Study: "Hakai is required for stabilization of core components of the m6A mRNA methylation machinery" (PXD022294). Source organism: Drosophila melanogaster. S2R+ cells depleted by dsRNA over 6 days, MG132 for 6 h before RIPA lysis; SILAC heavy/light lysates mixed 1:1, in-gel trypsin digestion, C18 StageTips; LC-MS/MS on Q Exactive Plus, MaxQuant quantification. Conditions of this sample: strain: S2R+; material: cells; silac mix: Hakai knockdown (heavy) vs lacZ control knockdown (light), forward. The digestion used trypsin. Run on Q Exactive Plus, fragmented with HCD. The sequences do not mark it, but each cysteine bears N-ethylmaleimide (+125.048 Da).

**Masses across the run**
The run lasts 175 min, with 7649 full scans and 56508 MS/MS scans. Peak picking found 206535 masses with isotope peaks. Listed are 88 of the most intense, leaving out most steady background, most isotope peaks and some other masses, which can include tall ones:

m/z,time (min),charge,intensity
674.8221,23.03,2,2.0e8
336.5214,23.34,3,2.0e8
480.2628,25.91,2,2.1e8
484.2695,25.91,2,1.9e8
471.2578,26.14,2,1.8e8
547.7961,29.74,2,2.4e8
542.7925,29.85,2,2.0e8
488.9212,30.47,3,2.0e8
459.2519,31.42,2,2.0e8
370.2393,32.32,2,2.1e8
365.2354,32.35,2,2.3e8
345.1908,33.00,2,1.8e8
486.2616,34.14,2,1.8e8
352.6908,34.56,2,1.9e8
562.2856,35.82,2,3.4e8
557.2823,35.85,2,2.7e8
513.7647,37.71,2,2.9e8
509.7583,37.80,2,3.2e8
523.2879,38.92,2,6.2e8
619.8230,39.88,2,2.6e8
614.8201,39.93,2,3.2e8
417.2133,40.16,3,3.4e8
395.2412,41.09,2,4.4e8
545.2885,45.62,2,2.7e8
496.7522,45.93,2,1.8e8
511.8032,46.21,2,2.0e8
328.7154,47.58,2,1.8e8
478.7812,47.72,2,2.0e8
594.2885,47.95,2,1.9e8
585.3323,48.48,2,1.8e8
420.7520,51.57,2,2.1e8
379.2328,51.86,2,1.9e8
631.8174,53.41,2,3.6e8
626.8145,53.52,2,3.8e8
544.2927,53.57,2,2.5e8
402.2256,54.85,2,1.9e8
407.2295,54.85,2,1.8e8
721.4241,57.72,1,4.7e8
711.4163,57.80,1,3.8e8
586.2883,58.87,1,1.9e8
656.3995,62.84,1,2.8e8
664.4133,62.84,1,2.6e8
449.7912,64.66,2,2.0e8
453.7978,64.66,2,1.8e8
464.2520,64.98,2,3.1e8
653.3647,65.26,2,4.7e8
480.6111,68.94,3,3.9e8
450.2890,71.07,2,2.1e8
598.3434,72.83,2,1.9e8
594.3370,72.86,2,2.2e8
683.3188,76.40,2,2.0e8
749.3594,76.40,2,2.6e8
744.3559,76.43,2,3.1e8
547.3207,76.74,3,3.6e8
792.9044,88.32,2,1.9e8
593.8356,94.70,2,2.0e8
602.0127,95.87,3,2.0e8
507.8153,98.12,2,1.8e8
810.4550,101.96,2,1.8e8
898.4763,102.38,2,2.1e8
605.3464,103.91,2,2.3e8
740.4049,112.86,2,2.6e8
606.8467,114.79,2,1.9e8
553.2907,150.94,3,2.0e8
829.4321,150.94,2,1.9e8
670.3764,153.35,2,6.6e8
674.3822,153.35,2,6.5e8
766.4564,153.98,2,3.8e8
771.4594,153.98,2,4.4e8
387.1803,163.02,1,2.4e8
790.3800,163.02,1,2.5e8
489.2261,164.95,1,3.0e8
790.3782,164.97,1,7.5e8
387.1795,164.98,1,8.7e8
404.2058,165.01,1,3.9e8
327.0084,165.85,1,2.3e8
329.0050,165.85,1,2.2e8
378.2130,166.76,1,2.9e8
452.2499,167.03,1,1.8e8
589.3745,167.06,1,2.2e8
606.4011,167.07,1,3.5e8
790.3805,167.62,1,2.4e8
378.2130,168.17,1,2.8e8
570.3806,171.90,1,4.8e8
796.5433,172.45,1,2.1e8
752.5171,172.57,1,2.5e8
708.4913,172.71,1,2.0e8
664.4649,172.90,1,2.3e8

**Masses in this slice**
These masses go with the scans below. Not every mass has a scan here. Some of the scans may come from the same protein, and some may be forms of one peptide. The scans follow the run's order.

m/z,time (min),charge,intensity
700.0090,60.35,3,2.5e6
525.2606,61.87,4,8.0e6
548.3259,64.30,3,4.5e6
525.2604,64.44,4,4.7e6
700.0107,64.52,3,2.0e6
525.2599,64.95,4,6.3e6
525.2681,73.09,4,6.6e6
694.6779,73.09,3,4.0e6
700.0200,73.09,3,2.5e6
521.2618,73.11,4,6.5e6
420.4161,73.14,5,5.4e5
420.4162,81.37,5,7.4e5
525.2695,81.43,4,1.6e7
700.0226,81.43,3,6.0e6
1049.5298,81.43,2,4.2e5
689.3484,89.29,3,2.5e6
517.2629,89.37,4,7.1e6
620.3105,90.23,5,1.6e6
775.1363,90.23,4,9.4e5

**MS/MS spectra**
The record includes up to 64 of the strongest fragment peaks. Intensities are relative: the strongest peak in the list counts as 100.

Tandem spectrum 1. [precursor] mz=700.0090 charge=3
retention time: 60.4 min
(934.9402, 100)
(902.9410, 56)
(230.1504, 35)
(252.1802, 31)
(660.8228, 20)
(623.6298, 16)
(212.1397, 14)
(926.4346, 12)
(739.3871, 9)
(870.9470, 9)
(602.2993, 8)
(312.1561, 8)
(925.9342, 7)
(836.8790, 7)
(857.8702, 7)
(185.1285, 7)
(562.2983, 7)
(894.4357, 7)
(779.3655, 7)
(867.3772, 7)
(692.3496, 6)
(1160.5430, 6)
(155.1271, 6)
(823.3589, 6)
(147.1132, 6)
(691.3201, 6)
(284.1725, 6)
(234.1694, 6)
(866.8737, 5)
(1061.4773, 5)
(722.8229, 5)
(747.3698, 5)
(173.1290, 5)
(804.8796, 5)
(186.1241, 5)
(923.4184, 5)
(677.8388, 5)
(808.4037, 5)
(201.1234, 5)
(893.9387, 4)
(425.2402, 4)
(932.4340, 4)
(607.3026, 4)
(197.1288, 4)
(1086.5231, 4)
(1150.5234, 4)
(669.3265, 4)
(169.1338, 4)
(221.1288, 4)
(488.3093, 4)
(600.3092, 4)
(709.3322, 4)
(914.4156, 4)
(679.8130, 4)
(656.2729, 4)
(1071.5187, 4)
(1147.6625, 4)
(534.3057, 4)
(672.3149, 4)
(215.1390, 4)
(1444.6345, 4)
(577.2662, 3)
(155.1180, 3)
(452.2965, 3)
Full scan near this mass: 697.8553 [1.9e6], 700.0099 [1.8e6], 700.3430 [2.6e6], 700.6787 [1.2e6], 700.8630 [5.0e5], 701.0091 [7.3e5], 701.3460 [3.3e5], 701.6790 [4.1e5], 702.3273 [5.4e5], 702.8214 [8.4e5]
Fragment assignments: 147.11 (y1), 212.14 (b2-H2O), 230.15 (b2), 284.17 (y2), 312.16 (PVD internal), 425.24 (PVDL internal), 562.30 (PVDLH internal), 623.63 (y15³⁺), 672.31 (y5), 709.33 (PVDLHM(ox) internal), 722.82 (y11²⁺), 747.37 (y12-CH4SO²⁺), 779.37 (y12²⁺), 804.88 (y13-CH4SO²⁺), 836.88 (y13²⁺), 902.94 (y15-CH4SO²⁺), 914.42 (y7-H2O), 925.93 (y15-H2O²⁺), 926.43 (y15-NH3²⁺), 932.43 (y7), 934.94 (y15²⁺), 1061.48 (y8), 1160.54 (y9), 1444.63 (y11)
Peptide matches:
1) TKPVDLHM(ox)VELM(ox)EMQHK (95%)
2) TKPVDLHM(ox)VELMEM(ox)QHK (5%)
Same sequence; the site is what is uncertain.
From: Chaperonin containing TCP1 subunit 6 (CCT6, Q9VXQ5)

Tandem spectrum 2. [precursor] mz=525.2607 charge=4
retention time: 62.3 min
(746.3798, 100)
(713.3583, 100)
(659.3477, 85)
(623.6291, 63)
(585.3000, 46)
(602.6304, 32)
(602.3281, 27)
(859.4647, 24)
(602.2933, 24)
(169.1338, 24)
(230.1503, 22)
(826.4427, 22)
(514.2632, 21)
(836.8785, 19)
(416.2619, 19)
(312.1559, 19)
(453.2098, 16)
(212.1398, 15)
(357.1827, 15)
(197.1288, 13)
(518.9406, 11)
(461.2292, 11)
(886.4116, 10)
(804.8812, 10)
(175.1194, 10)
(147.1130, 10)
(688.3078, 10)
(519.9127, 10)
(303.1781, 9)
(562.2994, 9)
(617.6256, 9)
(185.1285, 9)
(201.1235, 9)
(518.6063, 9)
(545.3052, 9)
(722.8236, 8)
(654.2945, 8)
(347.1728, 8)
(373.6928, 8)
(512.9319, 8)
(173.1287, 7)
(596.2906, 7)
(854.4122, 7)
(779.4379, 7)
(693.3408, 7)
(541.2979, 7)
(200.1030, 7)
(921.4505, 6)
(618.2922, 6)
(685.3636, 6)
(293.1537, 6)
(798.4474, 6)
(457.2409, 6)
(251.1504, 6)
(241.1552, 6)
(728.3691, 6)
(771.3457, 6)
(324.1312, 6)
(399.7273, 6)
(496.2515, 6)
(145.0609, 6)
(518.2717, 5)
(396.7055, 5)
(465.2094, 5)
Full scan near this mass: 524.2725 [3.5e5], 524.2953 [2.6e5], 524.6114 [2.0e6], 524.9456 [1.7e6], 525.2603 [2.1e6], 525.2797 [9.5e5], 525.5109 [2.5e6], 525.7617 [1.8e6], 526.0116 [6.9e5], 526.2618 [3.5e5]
Same neutral mass as scan 1, in a different charge state, but 2 min later. A modification may sit on another residue here, which would move the fragments between the two sites. Recurring here: scan 1's b2, y1, y11²⁺, y13²⁺ and y15³⁺.
Fragment assignments: 147.11 (y1), 212.14 (b2-H2O), 230.15 (b2), 519.91 (y12³⁺), 541.30 (b5), 623.63 (y15³⁺), 654.29 (y10²⁺), 688.31 (y5), 722.82 (y11²⁺), 771.35 (y6-CH4SO), 804.88 (y13-CH4SO²⁺), 836.88 (y13²⁺), 854.41 (y14-CH4SO²⁺), 886.41 (y14²⁺)
Peptide matches:
1) TKPVDLHMVELM(ox)EM(ox)QHK (55%)
2) TKPVDLHM(ox)VELMEM(ox)QHK (40%)
Same sequence; the site is what is uncertain.
From: Chaperonin containing TCP1 subunit 6 (CCT6, Q9VXQ5)
Another precursor seems to contribute: DREIAQLSGGELQR, 3+, precursor 524.61. Ions: 175.12 (y1), 303.18 (y2), 416.26 (y3), 514.26 (b4), 545.31 (y4), 585.30 (b5), 602.33 (y5), 659.35 (y6), 713.36 (b6), 746.38 (y7), 826.44 (b7), 859.46 (y8)

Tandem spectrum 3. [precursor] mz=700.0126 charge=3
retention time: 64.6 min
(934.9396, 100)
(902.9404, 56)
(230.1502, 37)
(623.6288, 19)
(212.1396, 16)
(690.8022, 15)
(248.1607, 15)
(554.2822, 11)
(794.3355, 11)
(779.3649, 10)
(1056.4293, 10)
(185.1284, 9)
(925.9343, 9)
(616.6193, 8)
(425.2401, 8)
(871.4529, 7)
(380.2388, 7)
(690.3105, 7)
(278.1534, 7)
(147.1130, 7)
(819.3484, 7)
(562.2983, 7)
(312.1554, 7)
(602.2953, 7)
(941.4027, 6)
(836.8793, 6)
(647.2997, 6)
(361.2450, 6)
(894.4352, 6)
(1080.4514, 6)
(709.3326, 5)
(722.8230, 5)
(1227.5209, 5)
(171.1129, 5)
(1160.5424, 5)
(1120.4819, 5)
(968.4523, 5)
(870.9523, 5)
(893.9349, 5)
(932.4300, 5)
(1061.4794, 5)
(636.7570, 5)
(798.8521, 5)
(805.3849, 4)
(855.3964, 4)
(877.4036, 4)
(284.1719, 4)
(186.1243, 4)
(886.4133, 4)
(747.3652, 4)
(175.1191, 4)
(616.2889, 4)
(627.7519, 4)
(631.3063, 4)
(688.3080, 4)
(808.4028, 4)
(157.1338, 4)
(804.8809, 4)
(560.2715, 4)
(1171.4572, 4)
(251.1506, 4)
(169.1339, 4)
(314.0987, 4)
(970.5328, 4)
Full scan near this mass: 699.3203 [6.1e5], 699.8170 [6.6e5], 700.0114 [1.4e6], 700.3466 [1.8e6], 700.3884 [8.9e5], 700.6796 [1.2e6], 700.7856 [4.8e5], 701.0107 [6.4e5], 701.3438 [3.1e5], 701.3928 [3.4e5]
The same precursor as scan 1, but 4 min later. A modification may sit on another residue here, which would move the fragments between the two sites. Shared peaks include scan 1's y7, y8, y9, y11²⁺, y12²⁺, y13²⁺, y15²⁺ and y15³⁺.
Fragment assignments: 147.11 (y1), 212.14 (b2-H2O), 230.15 (b2), 284.17 (y2), 312.16 (PVD internal), 425.24 (PVDL internal), 562.30 (PVDLH internal), 623.63 (y15³⁺), 688.31 (y5), 709.33 (PVDLHM(ox) internal), 722.82 (y11²⁺), 747.37 (y12-CH4SO²⁺), 779.36 (y12²⁺), 804.88 (y13-CH4SO²⁺), 805.38 (y13-CH4SO²⁺ M+1), 819.35 (y6), 836.88 (y13²⁺), 877.40 (y14-H2O²⁺), 886.41 (y14²⁺), 902.94 (y15-CH4SO²⁺), 925.93 (y15-H2O²⁺), 932.43 (y7), 934.94 (y15²⁺), 1061.48 (y8), 1160.54 (y9)
Peptide matches:
1) TKPVDLHM(ox)VELMEM(ox)QHK (95%)
From: Chaperonin containing TCP1 subunit 6 (CCT6, Q9VXQ5)

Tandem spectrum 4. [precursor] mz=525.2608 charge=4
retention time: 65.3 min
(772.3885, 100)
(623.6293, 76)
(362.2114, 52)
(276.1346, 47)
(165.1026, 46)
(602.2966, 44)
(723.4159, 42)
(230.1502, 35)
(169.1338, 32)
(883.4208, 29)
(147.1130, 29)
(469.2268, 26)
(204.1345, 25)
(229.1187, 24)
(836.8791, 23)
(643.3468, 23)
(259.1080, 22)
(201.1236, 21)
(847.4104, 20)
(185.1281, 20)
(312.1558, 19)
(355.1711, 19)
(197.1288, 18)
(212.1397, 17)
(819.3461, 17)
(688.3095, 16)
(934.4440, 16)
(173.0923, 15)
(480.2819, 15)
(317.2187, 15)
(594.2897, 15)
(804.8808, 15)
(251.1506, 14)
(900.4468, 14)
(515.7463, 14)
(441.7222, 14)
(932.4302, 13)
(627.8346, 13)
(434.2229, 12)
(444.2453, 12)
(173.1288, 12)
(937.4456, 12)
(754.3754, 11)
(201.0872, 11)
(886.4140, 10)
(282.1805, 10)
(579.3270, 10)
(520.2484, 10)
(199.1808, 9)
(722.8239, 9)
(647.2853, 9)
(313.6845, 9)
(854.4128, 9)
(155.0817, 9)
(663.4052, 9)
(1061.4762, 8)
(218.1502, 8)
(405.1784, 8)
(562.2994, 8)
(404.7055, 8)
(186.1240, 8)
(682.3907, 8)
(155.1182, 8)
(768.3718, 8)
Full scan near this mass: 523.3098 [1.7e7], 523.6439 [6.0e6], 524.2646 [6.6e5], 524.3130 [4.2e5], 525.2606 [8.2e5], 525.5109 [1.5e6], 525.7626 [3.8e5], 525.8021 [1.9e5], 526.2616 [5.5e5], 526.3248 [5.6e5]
The same neutral mass as scan 3, in a different charge state. Recurring here: that scan's y5, y6, y7, y8, y11²⁺, y13²⁺, y14²⁺ and y15³⁺.
Fragment assignments: 147.11 (y1), 212.14 (b2-H2O), 230.15 (b2), 312.16 (PVD internal), 562.30 (PVDLH internal), 623.63 (y15³⁺), 688.31 (y5), 722.82 (y11²⁺), 804.88 (y13-CH4SO²⁺), 819.35 (y6), 836.88 (y13²⁺), 854.41 (y14-CH4SO²⁺), 886.41 (y14²⁺), 932.43 (y7), 1061.48 (y8)
Peptide matches:
1) TKPVDLHM(ox)VELMEM(ox)QHK (98%)
From: Chaperonin containing TCP1 subunit 6 (CCT6, Q9VXQ5)
Another precursor seems to contribute: FQEYYLGK, 2+, precursor 524.26. Ions: 204.13 (y2), 276.13 (b2), 317.22 (y3), 405.18 (b3), 480.28 (y4), 643.35 (y5), 772.39 (y6), 900.45 (y7)

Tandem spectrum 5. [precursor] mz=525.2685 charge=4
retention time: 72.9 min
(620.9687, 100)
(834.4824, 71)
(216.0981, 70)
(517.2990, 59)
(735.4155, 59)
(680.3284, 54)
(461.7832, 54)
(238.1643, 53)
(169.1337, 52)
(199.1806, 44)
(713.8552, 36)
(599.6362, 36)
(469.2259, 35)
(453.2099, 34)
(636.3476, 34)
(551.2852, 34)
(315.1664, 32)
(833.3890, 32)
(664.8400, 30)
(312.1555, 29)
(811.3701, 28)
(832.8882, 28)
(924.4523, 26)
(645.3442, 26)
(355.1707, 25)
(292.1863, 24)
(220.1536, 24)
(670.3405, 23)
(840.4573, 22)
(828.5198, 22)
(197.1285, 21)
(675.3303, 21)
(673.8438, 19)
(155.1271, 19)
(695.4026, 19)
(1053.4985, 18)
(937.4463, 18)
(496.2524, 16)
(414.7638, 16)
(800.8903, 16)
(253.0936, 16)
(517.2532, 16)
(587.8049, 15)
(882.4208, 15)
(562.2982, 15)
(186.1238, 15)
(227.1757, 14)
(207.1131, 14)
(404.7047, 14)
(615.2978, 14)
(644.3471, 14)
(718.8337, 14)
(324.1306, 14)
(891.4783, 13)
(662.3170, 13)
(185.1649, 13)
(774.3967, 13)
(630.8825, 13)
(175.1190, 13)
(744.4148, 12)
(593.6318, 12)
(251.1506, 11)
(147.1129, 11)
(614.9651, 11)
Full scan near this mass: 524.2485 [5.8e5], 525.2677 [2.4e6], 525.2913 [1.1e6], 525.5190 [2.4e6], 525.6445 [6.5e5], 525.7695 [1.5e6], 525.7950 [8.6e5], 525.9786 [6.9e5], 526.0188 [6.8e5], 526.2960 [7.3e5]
Fragment assignments: 155.13 (y1), 220.15 (b2-H2O), 238.16 (b2), 292.19 (y2), 312.16 (PVD internal), 517.25 (y12³⁺), 551.29 (y4), 562.30 (PVDLH internal), 587.80 (b10²⁺), 620.97 (y15³⁺), 644.35 (b11²⁺), 662.32 (y5-H2O), 680.33 (y5), 718.83 (y11²⁺), 800.89 (y13-CH4SO²⁺), 811.37 (y6), 832.89 (y13²⁺), 833.39 (y13²⁺ M+1), 882.42 (y14²⁺), 924.45 (y7), 1053.50 (y8)
Peptide matches:
1) TK(+8)PVDLHM(ox)VELMEMQHK(+8) (99%)
From: Chaperonin containing TCP1 subunit 6 (CCT6, Q9VXQ5)

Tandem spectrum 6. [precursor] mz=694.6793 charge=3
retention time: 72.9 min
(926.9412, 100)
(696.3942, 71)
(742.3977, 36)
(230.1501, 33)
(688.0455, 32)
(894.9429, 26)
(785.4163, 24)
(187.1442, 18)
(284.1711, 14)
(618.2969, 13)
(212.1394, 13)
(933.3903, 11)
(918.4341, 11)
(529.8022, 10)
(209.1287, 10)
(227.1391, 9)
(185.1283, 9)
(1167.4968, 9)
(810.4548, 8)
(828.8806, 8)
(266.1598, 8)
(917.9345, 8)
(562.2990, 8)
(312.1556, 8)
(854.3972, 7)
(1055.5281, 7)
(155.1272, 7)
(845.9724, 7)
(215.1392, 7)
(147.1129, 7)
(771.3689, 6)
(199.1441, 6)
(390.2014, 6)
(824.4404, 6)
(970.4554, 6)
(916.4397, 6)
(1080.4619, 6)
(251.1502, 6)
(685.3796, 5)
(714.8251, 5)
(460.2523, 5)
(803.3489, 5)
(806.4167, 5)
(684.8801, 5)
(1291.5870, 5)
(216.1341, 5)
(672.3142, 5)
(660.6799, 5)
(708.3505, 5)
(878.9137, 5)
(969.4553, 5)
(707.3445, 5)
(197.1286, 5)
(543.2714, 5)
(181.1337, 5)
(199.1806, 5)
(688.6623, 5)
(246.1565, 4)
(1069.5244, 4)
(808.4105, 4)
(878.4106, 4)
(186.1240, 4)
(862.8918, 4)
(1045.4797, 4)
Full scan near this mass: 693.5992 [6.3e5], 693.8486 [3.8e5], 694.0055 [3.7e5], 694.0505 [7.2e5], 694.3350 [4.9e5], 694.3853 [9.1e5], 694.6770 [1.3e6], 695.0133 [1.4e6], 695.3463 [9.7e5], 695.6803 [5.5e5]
Compared with scan 1, this peptide measures about 15.99 Da lighter. The peaks in common include scan 1's b2, y1, y2 and y5. Shifted by that mass, divided by the ion's charge: that scan's y7 to 916.44, y8 to 1045.48, y11²⁺ to 714.83, y12²⁺ to 771.37, y13²⁺ to 828.88.
Fragment assignments: 147.11 (y1), 212.14 (b2-H2O), 230.15 (b2), 266.16 (y2-H2O), 284.17 (y2), 312.16 (PVD internal), 543.27 (y4), 562.30 (PVDLH internal), 618.30 (y15³⁺), 672.31 (y5), 714.83 (y11²⁺), 771.37 (y12²⁺), 803.35 (y6), 828.88 (y13²⁺), 878.41 (y14²⁺), 878.91 (y14²⁺ M+1), 894.94 (y15-CH4SO²⁺), 916.44 (y7), 917.93 (y15-H2O²⁺), 918.43 (y15-NH3²⁺), 926.94 (y15²⁺), 1045.48 (y8), 1291.59 (y10)
Peptide matches:
1) TKPVDLHM(ox)VELMEMQHK (99%)
From: Chaperonin containing TCP1 subunit 6 (CCT6, Q9VXQ5)

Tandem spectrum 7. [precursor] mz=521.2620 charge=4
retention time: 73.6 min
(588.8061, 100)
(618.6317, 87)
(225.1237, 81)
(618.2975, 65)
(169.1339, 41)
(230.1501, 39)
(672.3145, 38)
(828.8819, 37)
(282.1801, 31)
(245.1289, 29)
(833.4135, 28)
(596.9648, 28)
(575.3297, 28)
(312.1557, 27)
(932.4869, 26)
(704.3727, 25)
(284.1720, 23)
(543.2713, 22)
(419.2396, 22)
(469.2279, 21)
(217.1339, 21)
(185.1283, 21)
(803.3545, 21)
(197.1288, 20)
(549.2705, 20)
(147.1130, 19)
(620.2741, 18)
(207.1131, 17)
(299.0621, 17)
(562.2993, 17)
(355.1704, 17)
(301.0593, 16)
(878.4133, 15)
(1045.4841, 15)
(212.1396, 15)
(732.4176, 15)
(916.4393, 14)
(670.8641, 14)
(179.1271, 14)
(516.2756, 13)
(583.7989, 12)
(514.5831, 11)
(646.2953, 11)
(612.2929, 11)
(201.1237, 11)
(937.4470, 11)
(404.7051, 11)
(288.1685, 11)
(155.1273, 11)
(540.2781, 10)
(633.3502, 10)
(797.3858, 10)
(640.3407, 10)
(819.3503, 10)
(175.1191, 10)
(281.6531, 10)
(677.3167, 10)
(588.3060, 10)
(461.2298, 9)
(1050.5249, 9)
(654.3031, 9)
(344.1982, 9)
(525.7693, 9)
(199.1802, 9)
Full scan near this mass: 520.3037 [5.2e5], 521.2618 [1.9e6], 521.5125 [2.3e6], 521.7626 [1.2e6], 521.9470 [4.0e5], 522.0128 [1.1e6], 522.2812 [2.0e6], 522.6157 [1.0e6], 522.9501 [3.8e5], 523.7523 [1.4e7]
Same neutral mass as scan 6, in a different charge state. Shared peaks include scan 6's y4, y5, y6, y7, y8, y13²⁺, y14²⁺ and y15³⁺.
Fragment assignments: 147.11 (y1), 212.14 (b2-H2O), 230.15 (b2), 284.17 (y2), 312.16 (PVD internal), 461.23 (b8-NH3²⁺), 514.58 (y12³⁺), 543.27 (y4), 562.30 (PVDLH internal), 583.80 (b10²⁺), 618.30 (y15³⁺), 618.63 (y15³⁺ M+1), 640.34 (b11²⁺), 646.30 (y10²⁺), 654.30 (y5-H2O), 672.31 (y5), 803.35 (y6), 828.88 (y13²⁺), 878.41 (y14²⁺), 916.44 (y7), 1045.48 (y8)
Peptide matches:
1) TKPVDLHM(ox)VELMEMQHK (99%)
From: Chaperonin containing TCP1 subunit 6 (CCT6, Q9VXQ5)

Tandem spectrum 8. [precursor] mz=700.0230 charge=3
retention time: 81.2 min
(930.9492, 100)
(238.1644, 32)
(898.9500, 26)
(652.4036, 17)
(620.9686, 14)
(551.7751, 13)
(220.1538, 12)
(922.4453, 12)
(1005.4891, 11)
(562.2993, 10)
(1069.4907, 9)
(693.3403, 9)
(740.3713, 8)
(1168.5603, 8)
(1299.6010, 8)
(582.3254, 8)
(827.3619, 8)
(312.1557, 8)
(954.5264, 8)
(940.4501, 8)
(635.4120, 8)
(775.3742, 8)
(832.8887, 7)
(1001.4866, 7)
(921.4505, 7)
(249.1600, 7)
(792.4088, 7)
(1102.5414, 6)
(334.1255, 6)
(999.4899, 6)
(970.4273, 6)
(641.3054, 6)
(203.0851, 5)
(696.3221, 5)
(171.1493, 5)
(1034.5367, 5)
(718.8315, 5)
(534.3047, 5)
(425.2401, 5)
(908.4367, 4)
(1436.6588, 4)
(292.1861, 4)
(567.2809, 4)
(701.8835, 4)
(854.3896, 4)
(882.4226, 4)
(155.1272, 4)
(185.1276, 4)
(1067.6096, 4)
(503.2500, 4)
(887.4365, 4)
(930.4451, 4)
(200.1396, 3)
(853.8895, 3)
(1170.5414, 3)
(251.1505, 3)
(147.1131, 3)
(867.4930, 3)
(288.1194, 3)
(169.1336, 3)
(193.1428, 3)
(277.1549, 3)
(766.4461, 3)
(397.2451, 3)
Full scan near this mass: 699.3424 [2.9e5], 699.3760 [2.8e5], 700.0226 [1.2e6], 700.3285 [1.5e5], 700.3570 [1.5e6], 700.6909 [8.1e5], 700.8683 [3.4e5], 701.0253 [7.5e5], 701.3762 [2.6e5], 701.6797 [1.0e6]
The same neutral mass as scan 5, at another charge, but 8 min later. A modification may sit on another residue here, which would move the fragments between the two sites. Recurring here: that scan's b2, y1, y2, y11²⁺, y13²⁺, y14²⁺ and y15³⁺.
Fragment assignments: 155.13 (y1), 220.15 (b2-H2O), 238.16 (b2), 251.15 (LH internal), 292.19 (y2), 312.16 (PVD internal), 425.24 (PVDL internal), 562.30 (PVDLH internal), 567.28 (y4), 620.97 (y15³⁺), 693.34 (PVDLHM internal), 696.32 (y5), 718.83 (y11²⁺), 775.37 (y12²⁺), 827.36 (y6), 832.89 (y13²⁺), 882.42 (y14²⁺), 898.95 (y15-CH4SO²⁺), 922.45 (y7-H2O), 930.95 (y15²⁺), 940.45 (y7), 1005.49 (y8-CH4SO), 1069.49 (y8), 1168.56 (y9), 1299.60 (y10), 1436.66 (y11)
Peptide matches:
1) TK(+8)PVDLHMVELMEM(ox)QHK(+8) (99%)
From: Chaperonin containing TCP1 subunit 6 (CCT6, Q9VXQ5)

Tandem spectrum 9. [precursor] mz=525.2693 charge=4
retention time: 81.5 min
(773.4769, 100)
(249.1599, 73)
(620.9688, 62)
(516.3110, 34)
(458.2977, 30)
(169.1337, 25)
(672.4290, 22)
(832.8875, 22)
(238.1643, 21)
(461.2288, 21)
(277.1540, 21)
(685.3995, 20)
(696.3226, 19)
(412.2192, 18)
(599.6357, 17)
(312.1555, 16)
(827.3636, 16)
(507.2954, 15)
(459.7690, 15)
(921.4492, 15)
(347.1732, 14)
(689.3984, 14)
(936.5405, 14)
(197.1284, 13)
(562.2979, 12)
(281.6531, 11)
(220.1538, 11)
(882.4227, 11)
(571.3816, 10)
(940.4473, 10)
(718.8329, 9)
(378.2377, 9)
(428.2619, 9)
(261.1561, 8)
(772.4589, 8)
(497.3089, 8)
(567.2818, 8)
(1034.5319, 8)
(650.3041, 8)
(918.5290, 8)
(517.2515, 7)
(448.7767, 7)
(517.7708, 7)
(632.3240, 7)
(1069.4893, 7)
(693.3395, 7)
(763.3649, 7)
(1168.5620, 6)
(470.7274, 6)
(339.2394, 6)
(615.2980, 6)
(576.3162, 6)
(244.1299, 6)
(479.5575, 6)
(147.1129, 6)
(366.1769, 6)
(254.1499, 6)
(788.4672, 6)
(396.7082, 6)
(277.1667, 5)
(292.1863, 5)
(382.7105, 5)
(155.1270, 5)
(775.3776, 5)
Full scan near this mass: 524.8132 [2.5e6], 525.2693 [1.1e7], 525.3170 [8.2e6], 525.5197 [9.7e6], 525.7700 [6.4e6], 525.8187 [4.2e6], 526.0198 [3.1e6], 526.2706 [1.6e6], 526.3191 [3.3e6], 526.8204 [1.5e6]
Same neutral mass as scan 8, at another charge and at about the same time. Recurring here: scan 8's y7, y8, y9, y11²⁺, y12²⁺, y13²⁺, y14²⁺ and y15³⁺.
Fragment assignments: 155.13 (y1), 220.15 (b2-H2O), 238.16 (b2), 292.19 (y2), 312.16 (PVD internal), 366.18 (DLH internal), 470.73 (y7²⁺), 479.56 (y11³⁺), 517.25 (y12³⁺), 562.30 (PVDLH internal), 567.28 (y4), 620.97 (y15³⁺), 632.32 (y5-CH4SO), 650.30 (y10²⁺), 693.34 (PVDLHM internal), 696.32 (y5), 718.83 (y11²⁺), 763.36 (y6-CH4SO), 775.38 (y12²⁺), 827.36 (y6), 832.89 (y13²⁺), 882.42 (y14²⁺), 940.45 (y7), 1069.49 (y8), 1168.56 (y9)
Peptide matches:
1) TK(+8)PVDLHMVELMEM(ox)QHK(+8) (99%)
From: Chaperonin containing TCP1 subunit 6 (CCT6, Q9VXQ5)

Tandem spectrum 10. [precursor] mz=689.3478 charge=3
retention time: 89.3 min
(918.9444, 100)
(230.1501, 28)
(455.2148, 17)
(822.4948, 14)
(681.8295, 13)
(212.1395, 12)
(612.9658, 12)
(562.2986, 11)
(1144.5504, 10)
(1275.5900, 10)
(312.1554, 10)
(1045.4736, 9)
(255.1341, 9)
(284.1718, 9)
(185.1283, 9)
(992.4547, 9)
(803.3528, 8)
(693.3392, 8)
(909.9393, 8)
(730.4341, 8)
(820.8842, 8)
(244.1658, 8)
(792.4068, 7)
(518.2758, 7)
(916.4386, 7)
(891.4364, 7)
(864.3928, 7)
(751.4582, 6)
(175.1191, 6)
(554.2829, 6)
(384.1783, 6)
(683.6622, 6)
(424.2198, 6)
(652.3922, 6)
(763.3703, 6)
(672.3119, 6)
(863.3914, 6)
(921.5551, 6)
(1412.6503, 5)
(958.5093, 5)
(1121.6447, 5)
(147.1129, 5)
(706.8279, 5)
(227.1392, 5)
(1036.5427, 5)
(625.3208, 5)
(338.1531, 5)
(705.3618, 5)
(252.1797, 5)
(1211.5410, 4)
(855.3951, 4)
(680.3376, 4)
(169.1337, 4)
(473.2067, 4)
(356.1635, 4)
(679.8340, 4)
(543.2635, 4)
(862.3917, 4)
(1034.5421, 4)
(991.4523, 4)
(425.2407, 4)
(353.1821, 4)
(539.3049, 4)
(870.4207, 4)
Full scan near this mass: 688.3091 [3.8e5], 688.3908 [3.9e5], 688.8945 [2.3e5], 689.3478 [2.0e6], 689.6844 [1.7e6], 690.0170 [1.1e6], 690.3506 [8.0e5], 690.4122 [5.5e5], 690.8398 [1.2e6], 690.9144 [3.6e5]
Against scan 6, this peptide measures about 15.99 Da lighter. The peaks in common include scan 6's b2, y1, y2, y5, y6, y7 and y8. Moved by the same mass, divided by the ion's charge: that scan's y10 to 1275.59, y11²⁺ to 706.83, y12²⁺ to 763.37, y13²⁺ to 820.88, y14²⁺ to 870.42.
Fragment assignments: 147.11 (y1), 212.14 (b2-H2O), 230.15 (b2), 284.17 (y2), 312.16 (PVD internal), 425.24 (PVDL internal), 562.30 (PVDLH internal), 612.97 (y15³⁺), 672.31 (y5), 693.34 (PVDLHM internal), 706.83 (y11²⁺), 763.37 (y12²⁺), 803.35 (y6), 820.88 (y13²⁺), 870.42 (y14²⁺), 909.94 (y15-H2O²⁺), 916.44 (y7), 918.94 (y15²⁺), 1045.47 (y8), 1144.55 (y9), 1275.59 (y10), 1412.65 (y11)
Peptide matches:
1) TKPVDLHMVELMEMQHK (99%)
From: Chaperonin containing TCP1 subunit 6 (CCT6, Q9VXQ5)

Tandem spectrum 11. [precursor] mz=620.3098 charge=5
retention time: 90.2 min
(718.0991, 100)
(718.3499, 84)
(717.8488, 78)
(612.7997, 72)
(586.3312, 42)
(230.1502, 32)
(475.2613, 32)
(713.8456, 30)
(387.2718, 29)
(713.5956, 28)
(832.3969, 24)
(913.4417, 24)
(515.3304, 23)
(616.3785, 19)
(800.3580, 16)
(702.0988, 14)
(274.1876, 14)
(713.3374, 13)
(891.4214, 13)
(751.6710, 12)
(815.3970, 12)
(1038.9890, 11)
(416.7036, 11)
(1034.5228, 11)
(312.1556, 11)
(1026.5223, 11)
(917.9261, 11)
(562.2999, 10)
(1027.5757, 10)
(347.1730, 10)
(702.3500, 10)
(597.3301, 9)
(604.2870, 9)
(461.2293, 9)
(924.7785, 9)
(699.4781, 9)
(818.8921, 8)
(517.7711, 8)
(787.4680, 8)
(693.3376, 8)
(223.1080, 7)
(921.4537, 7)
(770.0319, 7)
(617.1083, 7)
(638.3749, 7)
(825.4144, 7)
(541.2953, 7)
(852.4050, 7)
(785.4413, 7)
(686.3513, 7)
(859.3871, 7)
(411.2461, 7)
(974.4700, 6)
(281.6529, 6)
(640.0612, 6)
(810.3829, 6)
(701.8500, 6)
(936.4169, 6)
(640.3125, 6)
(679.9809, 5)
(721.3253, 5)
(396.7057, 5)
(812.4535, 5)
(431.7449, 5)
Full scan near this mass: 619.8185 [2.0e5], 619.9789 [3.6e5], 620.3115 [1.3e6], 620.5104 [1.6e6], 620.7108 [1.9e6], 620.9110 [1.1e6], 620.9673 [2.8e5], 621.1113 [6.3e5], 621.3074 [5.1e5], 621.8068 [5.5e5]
Fragment assignments: 230.15 (b2), 274.19 (y2), 387.27 (y3), 515.33 (y4), 541.30 (b5), 616.38 (y5), 852.41 (y14²⁺), 891.42 (y22³⁺), 917.93 (y15²⁺), 974.47 (y16²⁺), 1038.99 (y17²⁺)
Peptide matches:
1) TKPVDLHMVELMEM(ox)QHKSDTDTQLVR (90%)
2) TKPVDLHMVELM(ox)EMQHKSDTDTQLVR (10%)
Same sequence; the site is what is uncertain.
From: Chaperonin containing TCP1 subunit 6 (CCT6, Q9VXQ5)

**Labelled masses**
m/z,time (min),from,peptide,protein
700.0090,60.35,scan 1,TKPVDLHM(ox)VELM(ox)EMQHK (site uncertain),CCT6
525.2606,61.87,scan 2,TKPVDLHMVELM(ox)EM(ox)QHK (site uncertain),CCT6
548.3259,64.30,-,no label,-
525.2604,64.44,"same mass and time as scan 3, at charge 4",TKPVDLHM(ox)VELMEM(ox)QHK,CCT6
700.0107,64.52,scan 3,TKPVDLHM(ox)VELMEM(ox)QHK,CCT6
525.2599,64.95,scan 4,TKPVDLHM(ox)VELMEM(ox)QHK,CCT6
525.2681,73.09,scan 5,TK(+8)PVDLHM(ox)VELMEMQHK(+8),CCT6
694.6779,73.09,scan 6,TKPVDLHM(ox)VELMEMQHK,CCT6
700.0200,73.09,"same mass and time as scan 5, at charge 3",TK(+8)PVDLHM(ox)VELMEMQHK(+8),CCT6
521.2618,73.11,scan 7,TKPVDLHM(ox)VELMEMQHK,CCT6
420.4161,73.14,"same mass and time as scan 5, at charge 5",TK(+8)PVDLHM(ox)VELMEMQHK(+8),CCT6
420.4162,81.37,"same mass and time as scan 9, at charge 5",TK(+8)PVDLHMVELMEM(ox)QHK(+8),CCT6
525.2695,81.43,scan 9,TK(+8)PVDLHMVELMEM(ox)QHK(+8),CCT6
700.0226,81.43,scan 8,TK(+8)PVDLHMVELMEM(ox)QHK(+8),CCT6
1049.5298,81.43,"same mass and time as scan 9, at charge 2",TK(+8)PVDLHMVELMEM(ox)QHK(+8),CCT6
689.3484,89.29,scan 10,TKPVDLHMVELMEMQHK,CCT6
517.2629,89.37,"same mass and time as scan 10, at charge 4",TKPVDLHMVELMEMQHK,CCT6
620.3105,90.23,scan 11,TKPVDLHMVELMEM(ox)QHKSDTDTQLVR (site uncertain),CCT6
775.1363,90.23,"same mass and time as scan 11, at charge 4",TKPVDLHMVELMEM(ox)QHKSDTDTQLVR (site uncertain),CCT6

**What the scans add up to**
- Scans 1, 2, 3, 4, 5, 6, 7, 8, 9, 10 and 11: 2 peptides of Chaperonin containing TCP1 subunit 6 (CCT6, Q9VXQ5). These scans cover residues 185-210 of its 533 residues.